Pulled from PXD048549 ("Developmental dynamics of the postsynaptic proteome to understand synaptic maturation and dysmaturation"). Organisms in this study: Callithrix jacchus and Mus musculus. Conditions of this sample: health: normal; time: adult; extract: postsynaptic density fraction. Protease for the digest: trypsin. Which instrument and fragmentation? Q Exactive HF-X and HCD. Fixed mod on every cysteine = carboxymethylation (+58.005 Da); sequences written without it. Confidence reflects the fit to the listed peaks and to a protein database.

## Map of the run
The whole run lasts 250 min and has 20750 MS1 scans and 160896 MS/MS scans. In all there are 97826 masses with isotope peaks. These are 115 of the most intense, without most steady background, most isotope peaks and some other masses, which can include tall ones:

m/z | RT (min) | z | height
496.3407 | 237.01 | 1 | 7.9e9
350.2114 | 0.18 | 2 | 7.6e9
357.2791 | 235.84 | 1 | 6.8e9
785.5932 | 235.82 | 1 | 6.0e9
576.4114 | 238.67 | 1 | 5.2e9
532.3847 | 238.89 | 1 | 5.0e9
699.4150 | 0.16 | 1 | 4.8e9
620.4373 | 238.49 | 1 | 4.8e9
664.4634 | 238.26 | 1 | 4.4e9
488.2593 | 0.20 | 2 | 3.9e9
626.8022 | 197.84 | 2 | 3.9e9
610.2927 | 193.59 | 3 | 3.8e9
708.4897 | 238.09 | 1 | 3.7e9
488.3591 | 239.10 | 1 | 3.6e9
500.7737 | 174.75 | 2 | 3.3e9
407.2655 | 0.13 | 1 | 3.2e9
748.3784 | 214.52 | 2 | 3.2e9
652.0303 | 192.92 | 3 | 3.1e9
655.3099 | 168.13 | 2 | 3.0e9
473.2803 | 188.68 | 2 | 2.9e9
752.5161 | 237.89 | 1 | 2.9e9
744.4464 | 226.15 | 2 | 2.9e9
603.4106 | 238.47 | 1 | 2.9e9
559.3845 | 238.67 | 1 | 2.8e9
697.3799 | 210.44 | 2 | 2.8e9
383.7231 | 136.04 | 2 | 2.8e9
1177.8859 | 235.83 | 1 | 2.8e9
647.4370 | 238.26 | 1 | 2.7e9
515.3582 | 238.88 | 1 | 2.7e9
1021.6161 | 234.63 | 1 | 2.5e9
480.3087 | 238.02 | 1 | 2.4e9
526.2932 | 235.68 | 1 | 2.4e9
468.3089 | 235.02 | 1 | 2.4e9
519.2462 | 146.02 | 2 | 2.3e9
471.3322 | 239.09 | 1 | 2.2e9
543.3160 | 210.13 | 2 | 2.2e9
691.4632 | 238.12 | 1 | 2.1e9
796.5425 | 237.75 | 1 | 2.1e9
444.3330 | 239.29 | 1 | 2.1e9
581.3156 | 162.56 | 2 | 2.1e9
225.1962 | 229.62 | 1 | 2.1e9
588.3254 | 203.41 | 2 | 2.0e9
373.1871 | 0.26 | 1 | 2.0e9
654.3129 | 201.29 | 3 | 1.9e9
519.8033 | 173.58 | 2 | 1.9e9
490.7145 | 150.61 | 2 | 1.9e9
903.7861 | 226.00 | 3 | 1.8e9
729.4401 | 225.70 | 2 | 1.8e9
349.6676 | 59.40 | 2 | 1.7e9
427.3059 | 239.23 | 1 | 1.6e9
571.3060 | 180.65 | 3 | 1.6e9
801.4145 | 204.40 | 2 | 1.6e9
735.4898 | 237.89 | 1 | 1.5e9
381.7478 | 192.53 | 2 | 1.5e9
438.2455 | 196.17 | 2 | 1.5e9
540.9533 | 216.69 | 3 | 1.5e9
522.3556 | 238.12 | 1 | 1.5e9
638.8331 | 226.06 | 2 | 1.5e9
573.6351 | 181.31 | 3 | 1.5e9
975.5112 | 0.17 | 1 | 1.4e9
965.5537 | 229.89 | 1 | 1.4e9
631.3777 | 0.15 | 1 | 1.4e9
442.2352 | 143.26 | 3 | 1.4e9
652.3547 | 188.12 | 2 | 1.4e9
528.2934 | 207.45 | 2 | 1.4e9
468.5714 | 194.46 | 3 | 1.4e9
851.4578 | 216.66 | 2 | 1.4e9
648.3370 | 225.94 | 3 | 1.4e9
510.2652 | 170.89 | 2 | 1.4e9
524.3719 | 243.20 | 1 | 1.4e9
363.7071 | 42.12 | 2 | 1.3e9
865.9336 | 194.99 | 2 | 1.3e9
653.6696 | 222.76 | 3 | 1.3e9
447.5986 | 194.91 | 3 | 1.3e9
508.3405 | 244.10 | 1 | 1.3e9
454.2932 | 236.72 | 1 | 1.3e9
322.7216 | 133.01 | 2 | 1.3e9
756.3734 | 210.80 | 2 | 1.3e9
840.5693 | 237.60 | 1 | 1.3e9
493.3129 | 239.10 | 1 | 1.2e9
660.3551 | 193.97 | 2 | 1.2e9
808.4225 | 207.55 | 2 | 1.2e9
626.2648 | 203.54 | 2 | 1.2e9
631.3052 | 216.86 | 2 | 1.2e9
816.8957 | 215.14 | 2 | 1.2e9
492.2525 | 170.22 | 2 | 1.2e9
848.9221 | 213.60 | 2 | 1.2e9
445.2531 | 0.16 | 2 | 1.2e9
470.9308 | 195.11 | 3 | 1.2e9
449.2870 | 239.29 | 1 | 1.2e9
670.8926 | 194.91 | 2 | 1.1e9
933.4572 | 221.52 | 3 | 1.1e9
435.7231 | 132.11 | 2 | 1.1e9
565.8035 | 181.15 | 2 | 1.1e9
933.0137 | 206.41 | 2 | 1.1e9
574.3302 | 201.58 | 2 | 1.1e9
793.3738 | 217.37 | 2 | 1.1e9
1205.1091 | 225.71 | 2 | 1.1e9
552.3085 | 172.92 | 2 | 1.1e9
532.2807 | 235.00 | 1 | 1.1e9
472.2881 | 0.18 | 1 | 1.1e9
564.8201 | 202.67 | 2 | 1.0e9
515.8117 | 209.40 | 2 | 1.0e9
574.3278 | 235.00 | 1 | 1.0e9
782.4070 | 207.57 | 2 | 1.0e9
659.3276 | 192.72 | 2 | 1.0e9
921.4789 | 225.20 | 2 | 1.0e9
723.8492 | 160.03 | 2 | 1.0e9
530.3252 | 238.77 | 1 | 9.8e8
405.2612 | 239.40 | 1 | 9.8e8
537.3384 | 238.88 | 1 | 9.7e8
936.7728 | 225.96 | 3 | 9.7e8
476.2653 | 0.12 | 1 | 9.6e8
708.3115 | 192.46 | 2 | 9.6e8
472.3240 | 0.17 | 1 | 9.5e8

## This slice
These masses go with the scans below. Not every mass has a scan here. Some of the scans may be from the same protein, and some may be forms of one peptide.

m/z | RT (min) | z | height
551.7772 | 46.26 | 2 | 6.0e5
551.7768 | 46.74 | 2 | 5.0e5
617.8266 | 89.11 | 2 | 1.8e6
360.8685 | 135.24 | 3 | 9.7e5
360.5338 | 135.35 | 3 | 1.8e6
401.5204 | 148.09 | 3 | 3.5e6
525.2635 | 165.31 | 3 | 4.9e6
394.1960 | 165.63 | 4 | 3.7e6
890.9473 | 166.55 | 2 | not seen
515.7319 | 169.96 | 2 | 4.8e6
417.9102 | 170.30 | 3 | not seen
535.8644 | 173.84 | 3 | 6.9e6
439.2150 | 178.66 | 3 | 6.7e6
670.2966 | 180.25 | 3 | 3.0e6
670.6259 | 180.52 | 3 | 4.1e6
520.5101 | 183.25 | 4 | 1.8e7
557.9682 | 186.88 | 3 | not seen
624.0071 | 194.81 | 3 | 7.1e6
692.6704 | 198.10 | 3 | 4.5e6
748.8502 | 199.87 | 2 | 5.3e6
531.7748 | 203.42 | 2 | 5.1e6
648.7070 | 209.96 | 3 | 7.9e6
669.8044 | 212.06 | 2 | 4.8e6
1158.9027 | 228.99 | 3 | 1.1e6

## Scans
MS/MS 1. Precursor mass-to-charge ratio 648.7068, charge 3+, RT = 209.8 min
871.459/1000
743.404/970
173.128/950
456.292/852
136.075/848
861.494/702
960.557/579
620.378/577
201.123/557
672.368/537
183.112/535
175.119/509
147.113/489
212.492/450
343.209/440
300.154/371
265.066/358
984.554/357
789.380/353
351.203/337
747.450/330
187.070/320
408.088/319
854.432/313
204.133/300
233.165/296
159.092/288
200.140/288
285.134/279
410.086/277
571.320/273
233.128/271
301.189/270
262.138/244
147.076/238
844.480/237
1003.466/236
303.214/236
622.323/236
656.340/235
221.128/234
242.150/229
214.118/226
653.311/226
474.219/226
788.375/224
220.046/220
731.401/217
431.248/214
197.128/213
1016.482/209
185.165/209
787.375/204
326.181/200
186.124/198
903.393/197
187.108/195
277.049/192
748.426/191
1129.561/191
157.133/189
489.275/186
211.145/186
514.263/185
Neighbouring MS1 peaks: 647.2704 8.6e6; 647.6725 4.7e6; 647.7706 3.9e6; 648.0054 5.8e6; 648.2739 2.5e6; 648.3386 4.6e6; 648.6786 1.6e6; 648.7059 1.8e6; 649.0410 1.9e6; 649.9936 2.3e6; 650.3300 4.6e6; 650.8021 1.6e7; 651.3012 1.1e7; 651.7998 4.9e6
Call: VGHQLIVNVLQATDLPAR
Conf.: near certain, 99%
Assignments:
- y1 +R, 175.119
- y3 +PA, 343.209
- y4 +L, 456.292
- y5 +D, 571.320
- y6 +T, 672.368
- y7 +A, 743.404
- y8 +Q, 871.459
- y9 +L, 984.554
- b7, 747.450
- b8 +N, 861.494
- b8++, 431.248
- b9 +V, 960.557
- y3-NH3, 326.181
- y8-NH3, 854.432

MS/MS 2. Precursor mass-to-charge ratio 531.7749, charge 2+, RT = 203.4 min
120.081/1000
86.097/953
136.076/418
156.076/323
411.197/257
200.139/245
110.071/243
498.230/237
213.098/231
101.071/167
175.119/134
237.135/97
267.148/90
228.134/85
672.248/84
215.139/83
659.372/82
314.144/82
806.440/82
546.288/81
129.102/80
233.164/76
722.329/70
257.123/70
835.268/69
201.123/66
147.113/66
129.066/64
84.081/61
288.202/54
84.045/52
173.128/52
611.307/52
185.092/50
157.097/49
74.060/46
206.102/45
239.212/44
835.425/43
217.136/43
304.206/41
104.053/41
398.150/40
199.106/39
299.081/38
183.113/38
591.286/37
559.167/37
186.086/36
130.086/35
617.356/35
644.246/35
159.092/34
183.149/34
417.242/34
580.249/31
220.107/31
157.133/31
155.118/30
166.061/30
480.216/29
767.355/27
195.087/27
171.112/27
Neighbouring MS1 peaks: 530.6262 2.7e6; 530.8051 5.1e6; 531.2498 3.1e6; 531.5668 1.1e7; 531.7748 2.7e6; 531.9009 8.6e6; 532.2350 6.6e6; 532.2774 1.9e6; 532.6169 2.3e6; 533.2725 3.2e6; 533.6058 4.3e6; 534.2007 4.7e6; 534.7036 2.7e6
Call: NIIMAVMDR
Conf.: long shot, 35%
Competing matches: another sequence or form [likely, 65%]
Assignments:
- y1 +R, 175.119
- y5, 591.286
- y6 +M, 722.329
- y7 +I, 835.425
- b2 +NI, 228.134
- a2, 200.139
- immonium L/I, 86.097
- immonium M, 104.053

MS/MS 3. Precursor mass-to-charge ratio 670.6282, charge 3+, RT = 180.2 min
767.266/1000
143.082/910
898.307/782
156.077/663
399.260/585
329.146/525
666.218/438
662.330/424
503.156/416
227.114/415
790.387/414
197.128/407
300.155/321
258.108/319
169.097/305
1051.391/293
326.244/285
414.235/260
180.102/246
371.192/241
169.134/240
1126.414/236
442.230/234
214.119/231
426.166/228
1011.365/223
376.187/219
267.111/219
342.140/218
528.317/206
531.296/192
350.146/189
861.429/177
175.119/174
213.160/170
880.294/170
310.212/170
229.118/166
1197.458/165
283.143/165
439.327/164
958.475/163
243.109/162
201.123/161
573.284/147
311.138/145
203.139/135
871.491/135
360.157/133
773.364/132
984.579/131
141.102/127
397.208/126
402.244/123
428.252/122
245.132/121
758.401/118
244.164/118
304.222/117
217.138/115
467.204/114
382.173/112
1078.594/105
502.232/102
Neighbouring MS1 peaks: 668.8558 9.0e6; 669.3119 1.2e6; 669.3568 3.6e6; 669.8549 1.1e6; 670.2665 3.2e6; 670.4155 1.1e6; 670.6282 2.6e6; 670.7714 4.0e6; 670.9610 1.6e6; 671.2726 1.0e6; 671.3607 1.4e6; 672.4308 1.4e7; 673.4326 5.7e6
Call: TDDKICDSDPAQMENIR isolated at M+1
Conf.: very likely, 90%
Assignments:
- y1 +R, 175.119
- y3 +NI, 402.244
- y4 +E, 531.296
- y5 +M, 662.330
- y6 +Q, 790.387
- y7 +A, 861.429
- y8 +P, 958.475
- b5, 573.284
- b9, 1051.391
- y6-NH3, 773.364

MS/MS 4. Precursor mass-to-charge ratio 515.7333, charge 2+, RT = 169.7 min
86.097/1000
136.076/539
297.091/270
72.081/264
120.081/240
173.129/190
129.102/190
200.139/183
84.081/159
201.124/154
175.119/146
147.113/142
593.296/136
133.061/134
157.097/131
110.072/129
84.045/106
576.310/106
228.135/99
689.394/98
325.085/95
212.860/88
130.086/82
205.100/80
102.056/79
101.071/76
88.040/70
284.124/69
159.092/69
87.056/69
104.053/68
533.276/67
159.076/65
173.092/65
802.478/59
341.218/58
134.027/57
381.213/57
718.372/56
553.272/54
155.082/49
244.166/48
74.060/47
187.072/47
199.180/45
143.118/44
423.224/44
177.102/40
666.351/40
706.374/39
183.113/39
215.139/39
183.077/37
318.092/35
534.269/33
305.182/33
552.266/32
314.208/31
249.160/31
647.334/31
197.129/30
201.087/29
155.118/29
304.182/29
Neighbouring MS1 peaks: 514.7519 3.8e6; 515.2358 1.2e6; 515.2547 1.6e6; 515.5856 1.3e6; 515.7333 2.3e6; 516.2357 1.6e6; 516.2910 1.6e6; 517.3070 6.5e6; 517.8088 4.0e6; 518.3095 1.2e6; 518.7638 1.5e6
Call: CYLPDAYK
Conf.: near certain, 98%
Assignments:
- y1 +K, 147.113
- y3 +AY, 381.213
- y5 +PD, 593.296
- y6 +L, 706.374
- b2 +CY, 325.085
- y1-H2O, 129.102
- y1-NH3, 130.086
- a1, 134.027
- a2, 297.091
- internal PDA, 284.124
- immonium K-NH3, 84.081
- immonium L/I, 86.097
- immonium D, 88.040
- immonium Y, 136.076

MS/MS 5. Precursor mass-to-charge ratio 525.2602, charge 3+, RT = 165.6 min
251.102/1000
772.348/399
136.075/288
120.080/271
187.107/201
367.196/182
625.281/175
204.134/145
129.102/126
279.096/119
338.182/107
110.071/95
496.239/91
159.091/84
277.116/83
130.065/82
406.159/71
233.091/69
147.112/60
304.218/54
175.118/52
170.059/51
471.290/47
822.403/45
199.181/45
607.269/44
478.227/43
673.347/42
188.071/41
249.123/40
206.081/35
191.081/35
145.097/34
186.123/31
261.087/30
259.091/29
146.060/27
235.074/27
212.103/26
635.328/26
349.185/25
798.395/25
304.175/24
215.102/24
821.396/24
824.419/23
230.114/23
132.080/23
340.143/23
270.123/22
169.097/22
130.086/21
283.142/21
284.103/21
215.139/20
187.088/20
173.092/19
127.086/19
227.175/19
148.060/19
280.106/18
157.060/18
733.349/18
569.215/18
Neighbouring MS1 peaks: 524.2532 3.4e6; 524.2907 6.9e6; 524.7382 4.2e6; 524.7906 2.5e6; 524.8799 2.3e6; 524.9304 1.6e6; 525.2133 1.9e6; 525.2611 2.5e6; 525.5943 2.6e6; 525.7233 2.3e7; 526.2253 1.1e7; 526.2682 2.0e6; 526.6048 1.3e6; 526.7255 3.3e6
Call: WNQTFVYSHVHR
Conf.: very likely, 90%
Assignments:
- y1 +R, 175.118
- y5, 635.328
- y6 +Y, 798.395
- b2-NH3, 284.103
- immonium H, 110.071
- immonium F, 120.080
- immonium Y, 136.075
- immonium W, 159.091
Another precursor seems to contribute: DYFEEYGK/2 at m/z 525.72, with y1 147.112, y2 204.134, b2 279.096, y3 367.196, y4 496.239, y5 625.281, y6 772.348

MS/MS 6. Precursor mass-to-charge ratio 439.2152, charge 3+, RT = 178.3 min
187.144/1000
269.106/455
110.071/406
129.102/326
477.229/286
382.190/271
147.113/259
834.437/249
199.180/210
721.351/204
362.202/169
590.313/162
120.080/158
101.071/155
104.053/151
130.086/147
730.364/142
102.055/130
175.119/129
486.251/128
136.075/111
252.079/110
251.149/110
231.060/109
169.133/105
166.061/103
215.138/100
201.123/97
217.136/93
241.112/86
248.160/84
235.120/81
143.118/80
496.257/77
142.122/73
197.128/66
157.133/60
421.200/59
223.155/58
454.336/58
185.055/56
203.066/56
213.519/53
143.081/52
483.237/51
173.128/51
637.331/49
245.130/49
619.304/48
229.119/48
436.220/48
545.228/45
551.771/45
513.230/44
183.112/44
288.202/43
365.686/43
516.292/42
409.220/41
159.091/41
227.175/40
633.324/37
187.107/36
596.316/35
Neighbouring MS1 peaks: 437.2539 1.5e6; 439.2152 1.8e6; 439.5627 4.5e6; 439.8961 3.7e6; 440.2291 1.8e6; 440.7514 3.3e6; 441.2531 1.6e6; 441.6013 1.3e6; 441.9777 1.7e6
Call: LLDDEPHWYK
Conf.: very likely, 85%
Competing matches: another sequence or form [long shot, 15%]
Assignments:
- y1 +K, 147.113
- y3 +WY, 496.257
- y5 +PH, 730.364
- y5++, 365.686
- b2 +LL, 227.175
- y1-H2O, 129.102
- y1-NH3, 130.086
- y6-H2O++, 421.200
- a2, 199.180
- immonium E, 102.055
- immonium H, 110.071
- immonium Y, 136.075
- immonium W, 159.091

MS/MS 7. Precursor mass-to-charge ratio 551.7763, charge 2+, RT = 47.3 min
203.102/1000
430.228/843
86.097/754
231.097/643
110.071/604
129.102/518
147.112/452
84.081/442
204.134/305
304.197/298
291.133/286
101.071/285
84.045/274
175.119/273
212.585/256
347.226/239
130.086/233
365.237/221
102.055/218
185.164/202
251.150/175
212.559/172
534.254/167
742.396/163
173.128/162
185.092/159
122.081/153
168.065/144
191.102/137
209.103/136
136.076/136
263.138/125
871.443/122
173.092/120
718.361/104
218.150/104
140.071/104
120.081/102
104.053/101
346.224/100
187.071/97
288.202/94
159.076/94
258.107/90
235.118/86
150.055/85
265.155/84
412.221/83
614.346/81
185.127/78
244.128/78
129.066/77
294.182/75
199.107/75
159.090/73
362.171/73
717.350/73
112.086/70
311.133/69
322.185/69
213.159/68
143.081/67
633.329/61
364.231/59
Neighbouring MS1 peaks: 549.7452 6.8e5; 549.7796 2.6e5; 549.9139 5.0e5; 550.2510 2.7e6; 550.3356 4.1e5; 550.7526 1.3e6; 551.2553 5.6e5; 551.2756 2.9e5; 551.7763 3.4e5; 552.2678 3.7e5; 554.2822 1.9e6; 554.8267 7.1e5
Call: TEEGAALPEGK isolated at M+1
Conf.: near certain, 99%
Assignments:
- y1 +K, 147.112
- y2 +G, 204.134
- y4 +PE, 430.228
- y6 +AL, 614.346
- y9 +EGA, 871.443
- b2 +TE, 231.097
- y1-H2O, 129.102
- y1-NH3, 130.086
- y4-H2O, 412.221
- a2, 203.102
- internal EGA, 258.107
- immonium E-H2O, 84.045
- immonium K-NH3, 84.081
- immonium L/I, 86.097
- immonium E, 102.055

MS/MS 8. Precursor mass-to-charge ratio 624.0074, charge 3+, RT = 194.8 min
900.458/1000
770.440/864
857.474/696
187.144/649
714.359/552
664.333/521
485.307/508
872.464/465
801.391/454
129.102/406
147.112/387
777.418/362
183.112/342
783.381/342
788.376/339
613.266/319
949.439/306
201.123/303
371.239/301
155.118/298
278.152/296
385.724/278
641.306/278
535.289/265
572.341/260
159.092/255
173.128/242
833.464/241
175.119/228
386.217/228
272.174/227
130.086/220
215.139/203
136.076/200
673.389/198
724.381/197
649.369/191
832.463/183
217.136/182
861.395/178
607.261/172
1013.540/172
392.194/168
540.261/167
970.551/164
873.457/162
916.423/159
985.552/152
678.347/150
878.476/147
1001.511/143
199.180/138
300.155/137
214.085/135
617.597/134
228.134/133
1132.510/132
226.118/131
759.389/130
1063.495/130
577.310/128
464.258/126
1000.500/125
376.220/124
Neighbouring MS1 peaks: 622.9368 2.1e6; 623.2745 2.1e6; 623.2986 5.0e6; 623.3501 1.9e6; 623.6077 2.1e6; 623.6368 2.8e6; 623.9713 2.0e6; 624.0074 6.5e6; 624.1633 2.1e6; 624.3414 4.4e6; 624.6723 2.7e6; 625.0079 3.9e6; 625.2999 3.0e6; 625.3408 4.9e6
Call: MERPSISVISPTSPGALK
Conf.: near certain, 99%
Assignments:
- y1 +K, 147.112
- y5, 485.307
- y6 +S, 572.341
- y7 +T, 673.389
- y8 +P, 770.440
- y8++, 385.724
- y9 +S, 857.474
- y10 +I, 970.551
- b6, 714.359
- b7 +S, 801.391
- b8 +V, 900.458
- b9 +I, 1013.540
- y1-H2O, 129.102
- y1-NH3, 130.086
- b7-H2O, 783.381
- b7-H2O++, 392.194
- a8, 872.464
- a9, 985.552
- internal PGA, 226.118

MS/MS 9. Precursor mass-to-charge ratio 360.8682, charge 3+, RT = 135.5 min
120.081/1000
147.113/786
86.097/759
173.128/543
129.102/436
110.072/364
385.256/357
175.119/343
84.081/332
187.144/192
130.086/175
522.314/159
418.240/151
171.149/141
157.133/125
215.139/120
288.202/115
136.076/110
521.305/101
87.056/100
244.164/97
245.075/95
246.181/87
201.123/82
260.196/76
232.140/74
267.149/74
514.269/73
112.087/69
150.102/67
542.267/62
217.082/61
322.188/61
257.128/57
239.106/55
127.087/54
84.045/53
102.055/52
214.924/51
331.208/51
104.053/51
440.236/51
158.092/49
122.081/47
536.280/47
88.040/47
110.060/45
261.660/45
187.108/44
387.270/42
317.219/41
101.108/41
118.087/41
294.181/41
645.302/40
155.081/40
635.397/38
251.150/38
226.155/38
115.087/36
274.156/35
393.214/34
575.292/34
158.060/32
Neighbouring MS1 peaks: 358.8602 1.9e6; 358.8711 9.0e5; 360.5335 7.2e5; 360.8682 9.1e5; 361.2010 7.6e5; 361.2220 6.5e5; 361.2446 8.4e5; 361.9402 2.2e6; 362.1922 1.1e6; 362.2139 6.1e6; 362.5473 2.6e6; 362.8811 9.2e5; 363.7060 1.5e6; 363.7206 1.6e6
Call: SLDEIHPIR isolated at M+1
Conf.: near certain, 99%
Assignments:
- y1 +R, 175.119
- y2 +I, 288.202
- y3 +P, 385.256
- y4 +H, 522.314
- y4++, 261.660
- y5 +I, 635.397
- y7++ +DE, 440.236
- b2 +SL, 201.123
- y1-NH3, 158.092
- a2, 173.128
- immonium E-H2O, 84.045
- immonium L/I, 86.097
- immonium D, 88.040
- immonium E, 102.055
- immonium H, 110.072
- immonium R-NH3, 112.087

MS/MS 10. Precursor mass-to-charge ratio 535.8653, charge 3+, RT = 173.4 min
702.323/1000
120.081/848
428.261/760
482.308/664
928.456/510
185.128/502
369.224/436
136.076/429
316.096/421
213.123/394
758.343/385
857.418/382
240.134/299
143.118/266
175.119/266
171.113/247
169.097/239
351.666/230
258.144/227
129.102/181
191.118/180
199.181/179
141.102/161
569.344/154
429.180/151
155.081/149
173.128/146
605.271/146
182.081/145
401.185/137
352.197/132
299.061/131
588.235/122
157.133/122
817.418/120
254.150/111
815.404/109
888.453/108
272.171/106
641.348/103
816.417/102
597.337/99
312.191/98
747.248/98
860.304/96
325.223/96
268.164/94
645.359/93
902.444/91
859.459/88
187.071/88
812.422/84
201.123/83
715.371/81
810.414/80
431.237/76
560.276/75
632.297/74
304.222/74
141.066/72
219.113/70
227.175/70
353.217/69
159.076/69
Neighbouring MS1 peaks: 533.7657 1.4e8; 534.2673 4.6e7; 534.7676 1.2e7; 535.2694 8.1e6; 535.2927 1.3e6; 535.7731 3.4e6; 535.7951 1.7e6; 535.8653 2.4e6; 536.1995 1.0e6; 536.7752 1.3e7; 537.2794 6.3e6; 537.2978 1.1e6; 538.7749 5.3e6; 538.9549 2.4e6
Call: FADGCGHLCSYCR
Conf.: very likely, 90%
Assignments:
- y1 +R, 175.119
- y5, 747.248
- b2 +FA, 219.113
- a2, 191.118
- immonium F, 120.081
- immonium Y, 136.076
Another precursor seems to contribute: GLSLPPACTR/2 at m/z 536.77, with b2 171.113, b3 258.144, y5 605.271, y6 702.323, y7 815.404, y8 902.444

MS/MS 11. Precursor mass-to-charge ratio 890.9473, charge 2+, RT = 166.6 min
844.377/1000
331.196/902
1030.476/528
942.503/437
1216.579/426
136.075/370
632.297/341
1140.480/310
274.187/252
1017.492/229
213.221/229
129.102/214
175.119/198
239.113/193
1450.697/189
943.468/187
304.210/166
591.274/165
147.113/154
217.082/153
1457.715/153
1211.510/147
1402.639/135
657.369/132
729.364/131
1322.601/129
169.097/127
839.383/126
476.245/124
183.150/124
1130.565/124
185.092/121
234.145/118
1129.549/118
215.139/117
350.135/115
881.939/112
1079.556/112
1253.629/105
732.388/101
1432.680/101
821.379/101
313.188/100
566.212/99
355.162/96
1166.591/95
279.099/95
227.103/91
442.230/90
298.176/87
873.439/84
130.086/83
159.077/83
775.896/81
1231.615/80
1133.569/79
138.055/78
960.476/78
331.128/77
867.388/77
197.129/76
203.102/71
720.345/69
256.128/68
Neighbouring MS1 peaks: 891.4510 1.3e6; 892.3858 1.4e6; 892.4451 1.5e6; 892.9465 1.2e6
Call: ETSPISSHPVTWQPSK
Conf.: near certain, 99%
Assignments:
- y1 +K, 147.113
- y2 +S, 234.145
- y3 +P, 331.196
- y8, 942.503
- y9 +H, 1079.556
- y10 +S, 1166.591
- y11 +S, 1253.629
- y13++ +PI, 732.388
- y14++ +S, 775.896
- b8, 839.383
- b13, 1450.697
- y1-H2O, 129.102
- y1-NH3, 130.086
- y3-H2O, 313.188
- y4-NH3, 442.230
- y6-NH3, 729.364
- b8-H2O, 821.379
- b10-H2O, 1017.492
- b13-H2O, 1432.680
- a2, 203.102
- parent-H2O++, 881.939
- internal SPI, 298.176

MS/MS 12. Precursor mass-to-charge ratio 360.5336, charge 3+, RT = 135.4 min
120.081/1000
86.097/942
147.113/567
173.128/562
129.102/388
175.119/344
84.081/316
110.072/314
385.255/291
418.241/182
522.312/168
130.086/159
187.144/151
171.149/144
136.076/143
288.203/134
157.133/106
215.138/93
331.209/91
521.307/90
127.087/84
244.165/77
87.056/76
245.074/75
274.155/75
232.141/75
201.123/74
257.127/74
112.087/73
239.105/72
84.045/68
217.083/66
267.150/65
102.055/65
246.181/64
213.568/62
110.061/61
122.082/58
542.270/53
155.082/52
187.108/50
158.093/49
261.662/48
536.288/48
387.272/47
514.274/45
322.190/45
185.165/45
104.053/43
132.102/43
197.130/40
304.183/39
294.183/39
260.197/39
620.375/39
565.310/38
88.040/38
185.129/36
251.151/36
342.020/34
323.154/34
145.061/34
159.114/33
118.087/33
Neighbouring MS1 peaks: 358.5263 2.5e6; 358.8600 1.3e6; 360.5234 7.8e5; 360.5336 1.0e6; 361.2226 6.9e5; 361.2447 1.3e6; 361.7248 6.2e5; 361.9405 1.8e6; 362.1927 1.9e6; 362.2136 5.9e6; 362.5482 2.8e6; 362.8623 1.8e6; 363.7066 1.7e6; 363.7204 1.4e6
Call: SLDEIHPIR
Conf.: near certain, 99%
Assignments:
- y1 +R, 175.119
- y2 +I, 288.203
- y3 +P, 385.255
- y4 +H, 522.312
- y4++, 261.662
- b2 +SL, 201.123
- y1-NH3, 158.093
- a2, 173.128
- immonium E-H2O, 84.045
- immonium L/I, 86.097
- immonium D, 88.040
- immonium E, 102.055
- immonium H, 110.072
- immonium R-NH3, 112.087

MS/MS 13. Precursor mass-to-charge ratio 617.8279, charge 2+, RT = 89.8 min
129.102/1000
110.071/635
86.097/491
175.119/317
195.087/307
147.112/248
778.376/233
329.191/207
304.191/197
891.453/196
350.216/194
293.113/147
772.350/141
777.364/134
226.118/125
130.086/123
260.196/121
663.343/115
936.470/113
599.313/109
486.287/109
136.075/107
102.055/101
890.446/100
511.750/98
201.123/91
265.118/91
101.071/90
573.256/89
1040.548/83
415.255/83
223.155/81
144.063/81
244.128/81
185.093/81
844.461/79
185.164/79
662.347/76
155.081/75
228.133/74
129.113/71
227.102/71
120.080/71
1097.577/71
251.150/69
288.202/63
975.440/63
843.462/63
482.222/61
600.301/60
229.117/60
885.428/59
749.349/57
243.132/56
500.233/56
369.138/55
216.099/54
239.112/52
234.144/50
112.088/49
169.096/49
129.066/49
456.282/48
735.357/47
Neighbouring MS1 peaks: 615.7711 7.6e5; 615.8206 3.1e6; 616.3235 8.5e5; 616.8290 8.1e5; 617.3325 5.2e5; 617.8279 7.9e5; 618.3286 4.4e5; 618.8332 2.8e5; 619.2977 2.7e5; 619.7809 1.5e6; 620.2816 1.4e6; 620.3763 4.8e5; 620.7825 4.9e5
Call: HGPVSAEAPELK
Conf.: very likely, 90%
Assignments:
- y1 +K, 147.112
- y2 +L, 260.196
- y4 +PE, 486.287
- y10, 1040.548
- y11 +G, 1097.577
- b2 +HG, 195.087
- b8, 749.349
- b10 +PE, 975.440
- y1-H2O, 129.102
- y1-NH3, 130.086
- immonium L/I, 86.097
- immonium E, 102.055
- immonium H, 110.071

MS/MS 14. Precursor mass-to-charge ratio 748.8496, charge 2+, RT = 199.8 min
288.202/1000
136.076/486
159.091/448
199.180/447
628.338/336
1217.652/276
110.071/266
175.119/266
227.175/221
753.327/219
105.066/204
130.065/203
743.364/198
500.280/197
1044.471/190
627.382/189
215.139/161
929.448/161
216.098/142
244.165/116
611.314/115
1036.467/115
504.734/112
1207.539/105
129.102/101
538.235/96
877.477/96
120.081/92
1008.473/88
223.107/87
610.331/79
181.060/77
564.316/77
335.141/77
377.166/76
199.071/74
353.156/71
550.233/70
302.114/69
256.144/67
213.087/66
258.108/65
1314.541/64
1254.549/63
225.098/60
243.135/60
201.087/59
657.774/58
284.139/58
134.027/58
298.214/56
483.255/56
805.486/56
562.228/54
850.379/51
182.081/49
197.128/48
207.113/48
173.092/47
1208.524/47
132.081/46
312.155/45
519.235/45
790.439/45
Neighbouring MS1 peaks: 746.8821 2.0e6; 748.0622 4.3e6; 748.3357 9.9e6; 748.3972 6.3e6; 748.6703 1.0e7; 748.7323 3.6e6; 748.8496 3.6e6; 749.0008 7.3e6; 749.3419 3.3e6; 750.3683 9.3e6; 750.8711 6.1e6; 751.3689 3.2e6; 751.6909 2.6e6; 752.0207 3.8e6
Call: ELSCESYPIELR
Conf.: near certain, 99%
Assignments:
- y1 +R, 175.119
- y2 +L, 288.202
- y5 +PIE, 627.382
- y6 +Y, 790.439
- y7 +S, 877.477
- b2 +EL, 243.135
- b3-H2O, 312.155
- a2, 215.139
- immonium Y, 136.076
Another precursor seems to contribute: IIAEGANGPTTPEADKIFLER/3 at m/z 748.06, with b2 227.175, b3 298.214, y4 564.316, y6 805.486, y10 1217.652

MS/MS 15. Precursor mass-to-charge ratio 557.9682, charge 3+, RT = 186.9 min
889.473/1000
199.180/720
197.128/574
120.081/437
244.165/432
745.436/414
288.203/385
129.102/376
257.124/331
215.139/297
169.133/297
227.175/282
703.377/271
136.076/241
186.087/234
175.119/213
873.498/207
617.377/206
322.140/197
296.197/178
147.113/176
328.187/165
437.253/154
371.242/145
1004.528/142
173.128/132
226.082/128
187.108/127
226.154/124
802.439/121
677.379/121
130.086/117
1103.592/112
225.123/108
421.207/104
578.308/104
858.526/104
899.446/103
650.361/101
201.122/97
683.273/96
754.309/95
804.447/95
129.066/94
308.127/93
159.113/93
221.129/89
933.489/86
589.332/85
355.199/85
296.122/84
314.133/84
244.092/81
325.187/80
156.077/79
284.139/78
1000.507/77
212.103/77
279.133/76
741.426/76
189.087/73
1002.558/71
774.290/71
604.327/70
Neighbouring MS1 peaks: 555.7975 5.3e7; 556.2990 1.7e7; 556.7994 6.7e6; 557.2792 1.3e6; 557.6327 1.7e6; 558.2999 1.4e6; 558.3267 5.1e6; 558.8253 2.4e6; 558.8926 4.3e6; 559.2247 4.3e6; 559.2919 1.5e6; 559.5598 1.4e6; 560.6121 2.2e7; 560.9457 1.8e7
Call: EIEPVVAETVEEAKK isolated at M+1
Conf.: very likely, 90%
Assignments:
- y1 +K, 147.113
- y5, 604.327
- y7 +TV, 804.447
- y8 +E, 933.489
- y9 +A, 1004.528
- y10 +V, 1103.592
- y12++ +PV, 650.361
- y1-H2O, 129.102
- y1-NH3, 130.086
- b2-H2O, 225.123
- a2, 215.139

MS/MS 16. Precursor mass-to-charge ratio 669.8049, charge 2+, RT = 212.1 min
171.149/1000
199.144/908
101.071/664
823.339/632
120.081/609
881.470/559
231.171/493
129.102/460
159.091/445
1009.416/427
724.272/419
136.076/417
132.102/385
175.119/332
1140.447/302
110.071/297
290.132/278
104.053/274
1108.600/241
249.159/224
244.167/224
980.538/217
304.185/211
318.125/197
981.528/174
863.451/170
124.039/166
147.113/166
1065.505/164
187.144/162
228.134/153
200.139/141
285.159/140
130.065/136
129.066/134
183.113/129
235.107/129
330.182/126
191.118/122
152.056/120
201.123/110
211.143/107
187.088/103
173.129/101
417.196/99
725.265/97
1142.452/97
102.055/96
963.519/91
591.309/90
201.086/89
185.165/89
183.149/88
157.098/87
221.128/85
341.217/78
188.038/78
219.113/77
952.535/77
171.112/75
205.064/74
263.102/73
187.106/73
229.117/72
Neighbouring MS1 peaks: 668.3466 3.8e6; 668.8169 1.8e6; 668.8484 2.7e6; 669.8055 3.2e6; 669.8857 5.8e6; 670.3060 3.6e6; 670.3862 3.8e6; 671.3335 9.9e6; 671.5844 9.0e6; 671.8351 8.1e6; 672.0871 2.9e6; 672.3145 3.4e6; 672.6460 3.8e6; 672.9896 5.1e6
Call: VVMWVCNLCR
Conf.: near certain, 99%
Assignments:
- y1 +R, 175.119
- y5, 724.272
- y6 +V, 823.339
- y7 +W, 1009.416
- y8 +M, 1140.447
- b2 +VV, 199.144
- b3 +M, 330.182
- a2, 171.149
- internal VMW, 417.196
- immonium M, 104.053
- immonium W, 159.091

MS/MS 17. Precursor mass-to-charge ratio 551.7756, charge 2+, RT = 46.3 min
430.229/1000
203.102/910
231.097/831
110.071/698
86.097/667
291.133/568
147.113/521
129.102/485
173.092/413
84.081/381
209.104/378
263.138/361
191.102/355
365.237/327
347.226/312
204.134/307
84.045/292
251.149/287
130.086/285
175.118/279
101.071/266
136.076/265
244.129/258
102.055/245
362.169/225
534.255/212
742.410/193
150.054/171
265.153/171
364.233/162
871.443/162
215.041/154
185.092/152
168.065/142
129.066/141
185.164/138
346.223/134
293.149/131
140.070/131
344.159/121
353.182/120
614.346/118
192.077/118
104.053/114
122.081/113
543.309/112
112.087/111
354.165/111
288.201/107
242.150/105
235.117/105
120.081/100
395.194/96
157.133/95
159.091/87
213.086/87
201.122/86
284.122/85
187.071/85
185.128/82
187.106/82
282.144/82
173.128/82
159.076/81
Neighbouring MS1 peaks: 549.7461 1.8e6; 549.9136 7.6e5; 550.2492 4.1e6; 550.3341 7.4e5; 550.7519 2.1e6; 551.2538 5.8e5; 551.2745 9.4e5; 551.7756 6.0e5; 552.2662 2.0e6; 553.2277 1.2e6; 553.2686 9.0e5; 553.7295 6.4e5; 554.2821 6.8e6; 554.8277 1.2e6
Call: TEEGAALPEGK isolated at M+1
Conf.: near certain, 99%
Assignments:
- y1 +K, 147.113
- y2 +G, 204.134
- y4 +PE, 430.229
- y5 +L, 543.309
- y6 +A, 614.346
- y8 +GA, 742.410
- y9 +E, 871.443
- b2 +TE, 231.097
- y1-H2O, 129.102
- y1-NH3, 130.086
- y2-NH3, 187.106
- b2-H2O, 213.086
- a2, 203.102
- internal PEG, 284.122
- immonium E-H2O, 84.045
- immonium K-NH3, 84.081
- immonium L/I, 86.097
- immonium E, 102.055

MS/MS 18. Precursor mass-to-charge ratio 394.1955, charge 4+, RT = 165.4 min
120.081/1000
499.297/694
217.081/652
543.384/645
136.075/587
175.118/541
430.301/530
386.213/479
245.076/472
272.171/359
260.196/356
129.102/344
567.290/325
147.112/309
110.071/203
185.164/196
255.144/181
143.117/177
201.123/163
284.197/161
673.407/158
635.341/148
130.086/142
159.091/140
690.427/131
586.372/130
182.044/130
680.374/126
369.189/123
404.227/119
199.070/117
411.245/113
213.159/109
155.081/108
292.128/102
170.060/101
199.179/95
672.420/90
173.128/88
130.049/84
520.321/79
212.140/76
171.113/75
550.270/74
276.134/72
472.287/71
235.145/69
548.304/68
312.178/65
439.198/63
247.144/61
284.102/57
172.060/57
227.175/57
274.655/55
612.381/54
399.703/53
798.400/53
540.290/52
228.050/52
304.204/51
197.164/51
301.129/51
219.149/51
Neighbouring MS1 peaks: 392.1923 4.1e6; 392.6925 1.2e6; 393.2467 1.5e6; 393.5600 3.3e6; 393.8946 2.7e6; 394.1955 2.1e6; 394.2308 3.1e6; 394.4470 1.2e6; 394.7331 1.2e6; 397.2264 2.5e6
The same neutral mass as scan 5, in a different charge state and at about the same time. Shared peaks include that scan's y1, y5 and y6.
Call: WNQTFVYSHVHR
Conf.: near certain, 99%
Assignments:
- y1 +R, 175.118
- y2 +H, 312.178
- y3 +V, 411.245
- y4 +H, 548.304
- y4++, 274.655
- y5 +S, 635.341
- y6 +Y, 798.400
- y6++, 399.703
- b2 +WN, 301.129
- b2-NH3, 284.102
- immonium H, 110.071
- immonium F, 120.081
- immonium Y, 136.075
- immonium W, 159.091
Another precursor seems to contribute: KFQYLLNPR/3 at m/z 393.56, with y2 272.171, y3 386.213, b3 404.227, y4 499.297, b4 567.290, y5 612.381, b5 680.374

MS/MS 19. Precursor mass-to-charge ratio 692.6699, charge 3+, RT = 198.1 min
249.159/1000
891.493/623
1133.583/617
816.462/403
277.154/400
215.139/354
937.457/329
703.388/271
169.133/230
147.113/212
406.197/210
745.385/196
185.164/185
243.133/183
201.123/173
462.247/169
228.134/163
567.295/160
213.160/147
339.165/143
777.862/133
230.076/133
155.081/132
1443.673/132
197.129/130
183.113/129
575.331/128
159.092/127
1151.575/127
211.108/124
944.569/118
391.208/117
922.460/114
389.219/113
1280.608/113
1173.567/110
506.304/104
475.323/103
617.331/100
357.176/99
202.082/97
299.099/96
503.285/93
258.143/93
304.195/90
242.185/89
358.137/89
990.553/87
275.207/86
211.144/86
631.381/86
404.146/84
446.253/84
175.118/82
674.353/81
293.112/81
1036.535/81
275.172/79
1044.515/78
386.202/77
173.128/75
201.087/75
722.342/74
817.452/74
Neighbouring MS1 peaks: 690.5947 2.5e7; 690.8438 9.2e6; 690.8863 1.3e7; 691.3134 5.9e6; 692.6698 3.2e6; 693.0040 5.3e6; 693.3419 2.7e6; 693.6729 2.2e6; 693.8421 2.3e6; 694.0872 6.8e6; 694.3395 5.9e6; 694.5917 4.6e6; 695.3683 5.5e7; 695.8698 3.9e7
Call: YLEVQYECVPYKVEQK
Conf.: near certain, 99%
Assignments:
- y1 +K, 147.113
- y2 +Q, 275.172
- y4 +VE, 503.285
- y5 +K, 631.381
- y7 +PY, 891.493
- y7++, 446.253
- y8 +V, 990.553
- y9 +C, 1151.575
- y10 +E, 1280.608
- y11 +Y, 1443.673
- y11++, 722.342
- b2 +YL, 277.154
- b3 +E, 406.197
- y2-NH3, 258.143
- y3-H2O, 386.202
- y9-H2O, 1133.583
- y9-H2O++, 567.295
- y12-NH3++, 777.862
- a2, 249.159
- internal VP-CO, 169.133
- internal VP, 197.129
- internal LE-CO, 215.139
- internal VQ, 228.134
- internal LE, 243.133
- internal YE, 293.112
- internal EVQ-H2O, 339.165
- internal EVQ, 357.176
- internal PYK, 389.219
- internal PYKVE, 617.331
- internal PYKVEQ, 745.385

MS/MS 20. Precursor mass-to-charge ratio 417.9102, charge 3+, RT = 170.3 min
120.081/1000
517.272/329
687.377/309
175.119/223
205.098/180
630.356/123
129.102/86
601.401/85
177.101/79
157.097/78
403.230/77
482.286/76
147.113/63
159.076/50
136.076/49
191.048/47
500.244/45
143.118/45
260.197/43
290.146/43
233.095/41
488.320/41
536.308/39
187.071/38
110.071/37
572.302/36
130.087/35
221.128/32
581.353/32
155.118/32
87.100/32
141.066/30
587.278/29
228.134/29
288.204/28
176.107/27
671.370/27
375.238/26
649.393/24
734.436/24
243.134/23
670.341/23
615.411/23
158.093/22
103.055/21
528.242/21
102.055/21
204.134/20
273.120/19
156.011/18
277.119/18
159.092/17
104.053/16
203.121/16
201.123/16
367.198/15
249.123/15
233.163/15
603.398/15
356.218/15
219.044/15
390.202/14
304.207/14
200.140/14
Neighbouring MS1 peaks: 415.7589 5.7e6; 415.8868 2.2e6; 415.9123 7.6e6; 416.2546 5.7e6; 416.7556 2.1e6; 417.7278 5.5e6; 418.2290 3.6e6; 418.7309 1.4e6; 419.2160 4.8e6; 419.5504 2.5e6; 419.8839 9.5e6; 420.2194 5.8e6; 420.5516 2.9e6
Call: KGSLADVVGHLR
Conf.: very likely, 90%
Assignments:
- y1 +R, 175.119
- y2 +L, 288.204
- y4 +GH, 482.286
- y5 +V, 581.353
- b6, 572.302
- b7 +V, 671.370
- y1-NH3, 158.093
- immonium H, 110.071
Another precursor seems to contribute: FGINLDR/2 at m/z 417.73, with b2 205.098, y2 290.146, y3 403.230, y4 517.272, y5 630.356, y6 687.377

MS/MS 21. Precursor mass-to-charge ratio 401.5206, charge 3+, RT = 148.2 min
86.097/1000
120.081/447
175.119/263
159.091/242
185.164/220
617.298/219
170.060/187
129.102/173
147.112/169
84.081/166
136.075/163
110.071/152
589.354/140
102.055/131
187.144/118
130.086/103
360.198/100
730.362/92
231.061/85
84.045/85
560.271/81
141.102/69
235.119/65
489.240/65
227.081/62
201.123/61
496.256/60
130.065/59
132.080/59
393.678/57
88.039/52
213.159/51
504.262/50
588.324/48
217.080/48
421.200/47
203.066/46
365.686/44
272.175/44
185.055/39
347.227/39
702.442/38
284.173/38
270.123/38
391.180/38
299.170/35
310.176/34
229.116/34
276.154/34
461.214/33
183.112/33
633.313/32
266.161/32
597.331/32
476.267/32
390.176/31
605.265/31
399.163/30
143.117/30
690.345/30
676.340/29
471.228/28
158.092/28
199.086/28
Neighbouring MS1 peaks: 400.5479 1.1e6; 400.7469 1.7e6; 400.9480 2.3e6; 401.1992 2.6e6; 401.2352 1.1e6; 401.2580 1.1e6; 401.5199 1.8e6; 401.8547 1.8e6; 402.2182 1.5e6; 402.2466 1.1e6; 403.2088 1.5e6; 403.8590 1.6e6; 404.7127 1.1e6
Compared with scan 6, the neutral mass is about 113.08 Da lighter. The peaks in common include scan 6's y1, y3, y5 and y5++.
Call: LDDEPHWYK
Conf.: very likely, 95%
Assignments:
- y1 +K, 147.112
- y2 +Y, 310.176
- y3 +W, 496.256
- y4 +H, 633.313
- y5 +P, 730.362
- y5++, 365.686
- b2 +LD, 229.116
- y1-H2O, 129.102
- y1-NH3, 130.086
- y6-H2O++, 421.200
- a2, 201.123
- immonium E-H2O, 84.045
- immonium K-NH3, 84.081
- immonium L/I, 86.097
- immonium D, 88.039
- immonium E, 102.055
- immonium H, 110.071
- immonium Y, 136.075
- immonium W, 159.091

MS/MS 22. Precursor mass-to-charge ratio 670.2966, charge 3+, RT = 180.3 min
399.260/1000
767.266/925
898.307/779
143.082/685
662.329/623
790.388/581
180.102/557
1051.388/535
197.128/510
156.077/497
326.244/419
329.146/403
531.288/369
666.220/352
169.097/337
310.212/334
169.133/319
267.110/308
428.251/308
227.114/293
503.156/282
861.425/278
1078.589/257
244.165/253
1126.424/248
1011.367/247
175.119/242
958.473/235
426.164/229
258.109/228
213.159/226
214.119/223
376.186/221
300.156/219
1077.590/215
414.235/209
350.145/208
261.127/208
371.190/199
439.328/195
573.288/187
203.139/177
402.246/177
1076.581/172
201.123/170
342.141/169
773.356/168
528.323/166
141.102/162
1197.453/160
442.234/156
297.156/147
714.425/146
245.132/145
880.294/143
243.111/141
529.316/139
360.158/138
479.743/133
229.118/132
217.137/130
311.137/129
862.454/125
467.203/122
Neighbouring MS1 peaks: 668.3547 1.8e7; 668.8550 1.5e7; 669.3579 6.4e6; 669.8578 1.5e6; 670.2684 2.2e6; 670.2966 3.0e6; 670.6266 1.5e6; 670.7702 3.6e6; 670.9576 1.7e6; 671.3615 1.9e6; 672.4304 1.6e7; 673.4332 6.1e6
Call: TDDKICDSDPAQMENIR
Conf.: very likely, 90%
Assignments:
- y1 +R, 175.119
- y3 +NI, 402.246
- y4 +E, 531.288
- y5 +M, 662.329
- y6 +Q, 790.388
- y7 +A, 861.425
- y8 +P, 958.473
- y8++, 479.743
- b5, 573.288
- b9, 1051.388
- y6-NH3, 773.356

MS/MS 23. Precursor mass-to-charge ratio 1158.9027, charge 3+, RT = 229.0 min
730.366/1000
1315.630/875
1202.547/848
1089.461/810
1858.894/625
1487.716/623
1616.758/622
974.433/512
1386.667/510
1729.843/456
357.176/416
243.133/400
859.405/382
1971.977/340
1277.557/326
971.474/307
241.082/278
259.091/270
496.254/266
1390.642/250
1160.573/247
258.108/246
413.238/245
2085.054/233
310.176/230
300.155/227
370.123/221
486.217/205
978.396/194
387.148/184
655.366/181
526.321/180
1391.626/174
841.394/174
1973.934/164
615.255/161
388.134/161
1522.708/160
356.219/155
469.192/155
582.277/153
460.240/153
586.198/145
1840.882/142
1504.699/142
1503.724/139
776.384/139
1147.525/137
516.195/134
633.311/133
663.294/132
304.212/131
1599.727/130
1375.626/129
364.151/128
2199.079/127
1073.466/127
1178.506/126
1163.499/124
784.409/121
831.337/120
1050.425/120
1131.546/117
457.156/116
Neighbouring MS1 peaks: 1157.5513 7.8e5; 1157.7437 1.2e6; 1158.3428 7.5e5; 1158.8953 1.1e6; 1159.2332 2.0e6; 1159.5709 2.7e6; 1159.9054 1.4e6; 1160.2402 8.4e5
Compared with scan 21, the neutral mass is about 2272.15 Da heavier. Recurring here: that scan's y2, y3, y4 and y5.
Call: VQEEESEFLGEILIELETALLDDEPHWYK
Conf.: near certain, 99%
Assignments:
- y2 +YK, 310.176
- y3 +W, 496.254
- y4 +H, 633.311
- y5 +P, 730.366
- y6 +E, 859.405
- y7 +D, 974.433
- y8 +D, 1089.461
- y9 +L, 1202.547
- y10 +L, 1315.630
- y11 +A, 1386.667
- y12 +T, 1487.716
- y13 +E, 1616.758
- y14 +L, 1729.843
- y15 +E, 1858.894
- y16 +I, 1971.977
- y17 +L, 2085.054
- b3 +VQE, 357.176
- b4 +E, 486.217
- b5 +E, 615.255
- b7 +SE, 831.337
- b8 +F, 978.396
- b11 +LGE, 1277.557
- b12 +I, 1390.642
- b13 +L, 1503.724
- y6-H2O, 841.394
- y13-NH3, 1599.727
- y15-H2O, 1840.882
- b4-NH3, 469.192
- internal EE-H2O, 241.082
- internal EI, 243.133
- internal QE, 258.108
- internal EE, 259.091
- internal LGE, 300.155
- internal EIL, 356.219
- internal SEF, 364.151
- internal EEE-H2O, 370.123
- internal QEE, 387.148
- internal EEE, 388.134
- internal LGEI, 413.238
- internal DDEP, 457.156
- internal QEEE, 516.195

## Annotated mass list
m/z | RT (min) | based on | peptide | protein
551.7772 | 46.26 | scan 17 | TEEGAALPEGK isolated at M+1 | RIMS1
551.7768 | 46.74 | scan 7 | TEEGAALPEGK isolated at M+1 | RIMS1
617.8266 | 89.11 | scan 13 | HGPVSAEAPELK | RIMS1
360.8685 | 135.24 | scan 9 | SLDEIHPIR isolated at M+1 | RIMS1
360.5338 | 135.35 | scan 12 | SLDEIHPIR | RIMS1
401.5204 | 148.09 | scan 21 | LDDEPHWYK | RIMS1 (or a close relative)
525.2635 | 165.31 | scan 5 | WNQTFVYSHVHR | RIMS1
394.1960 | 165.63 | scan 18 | WNQTFVYSHVHR | RIMS1
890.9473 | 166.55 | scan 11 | ETSPISSHPVTWQPSK | RIMS1
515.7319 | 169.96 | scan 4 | CYLPDAYK | Adgrl3
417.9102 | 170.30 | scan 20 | KGSLADVVGHLR | RIMS1
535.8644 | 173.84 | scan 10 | FADGCGHLCSYCR | RIMS1
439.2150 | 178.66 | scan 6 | LLDDEPHWYK | RIMS1 (or a close relative)
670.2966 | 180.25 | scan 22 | TDDKICDSDPAQMENIR | Adgrl3
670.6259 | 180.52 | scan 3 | TDDKICDSDPAQMENIR isolated at M+1 | Adgrl3
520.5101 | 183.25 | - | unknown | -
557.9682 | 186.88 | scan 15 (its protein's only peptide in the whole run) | EIEPVVAETVEEAKK isolated at M+1 | MRPL50 (rests on one peptide)
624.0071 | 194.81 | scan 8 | MERPSISVISPTSPGALK | RIMS1
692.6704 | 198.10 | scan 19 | YLEVQYECVPYKVEQK | Adgrl3
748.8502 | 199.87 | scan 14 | ELSCESYPIELR | Adgrl3
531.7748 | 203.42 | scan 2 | NIIMAVMDR (only a guess) | RIMS1, if the peptide is right
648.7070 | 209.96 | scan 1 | VGHQLIVNVLQATDLPAR | RIMS1
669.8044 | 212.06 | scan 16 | VVMWVCNLCR | RIMS1
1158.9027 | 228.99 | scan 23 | VQEEESEFLGEILIELETALLDDEPHWYK | RIMS1

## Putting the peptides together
- Scans 1, 5, 6, 7, 8, 9, 10, 11, 12, 13, 16, 17, 18, 20, 21 and 23: 13 peptides of Regulating synaptic membrane exocytosis 1 (RIMS1, A0A5F4W7R0). These scans cover residues 126-138, 159-168, 400-410, 456-467, 578-593, 642-653, 721-738, 757-774, 811-822, 840-868 and 979-987 of its 1550 residues. 2 of the peptides could also come from a close relative. Scan 2 may belong here too.
- Scans 3, 4, 14, 19 and 22: 4 peptides of Adhesion G protein-coupled receptor L3 (Adgrl3, Q80TS3, Mus musculus). These scans cover residues 101-112, 129-153 and 184-199 of its 1537 residues.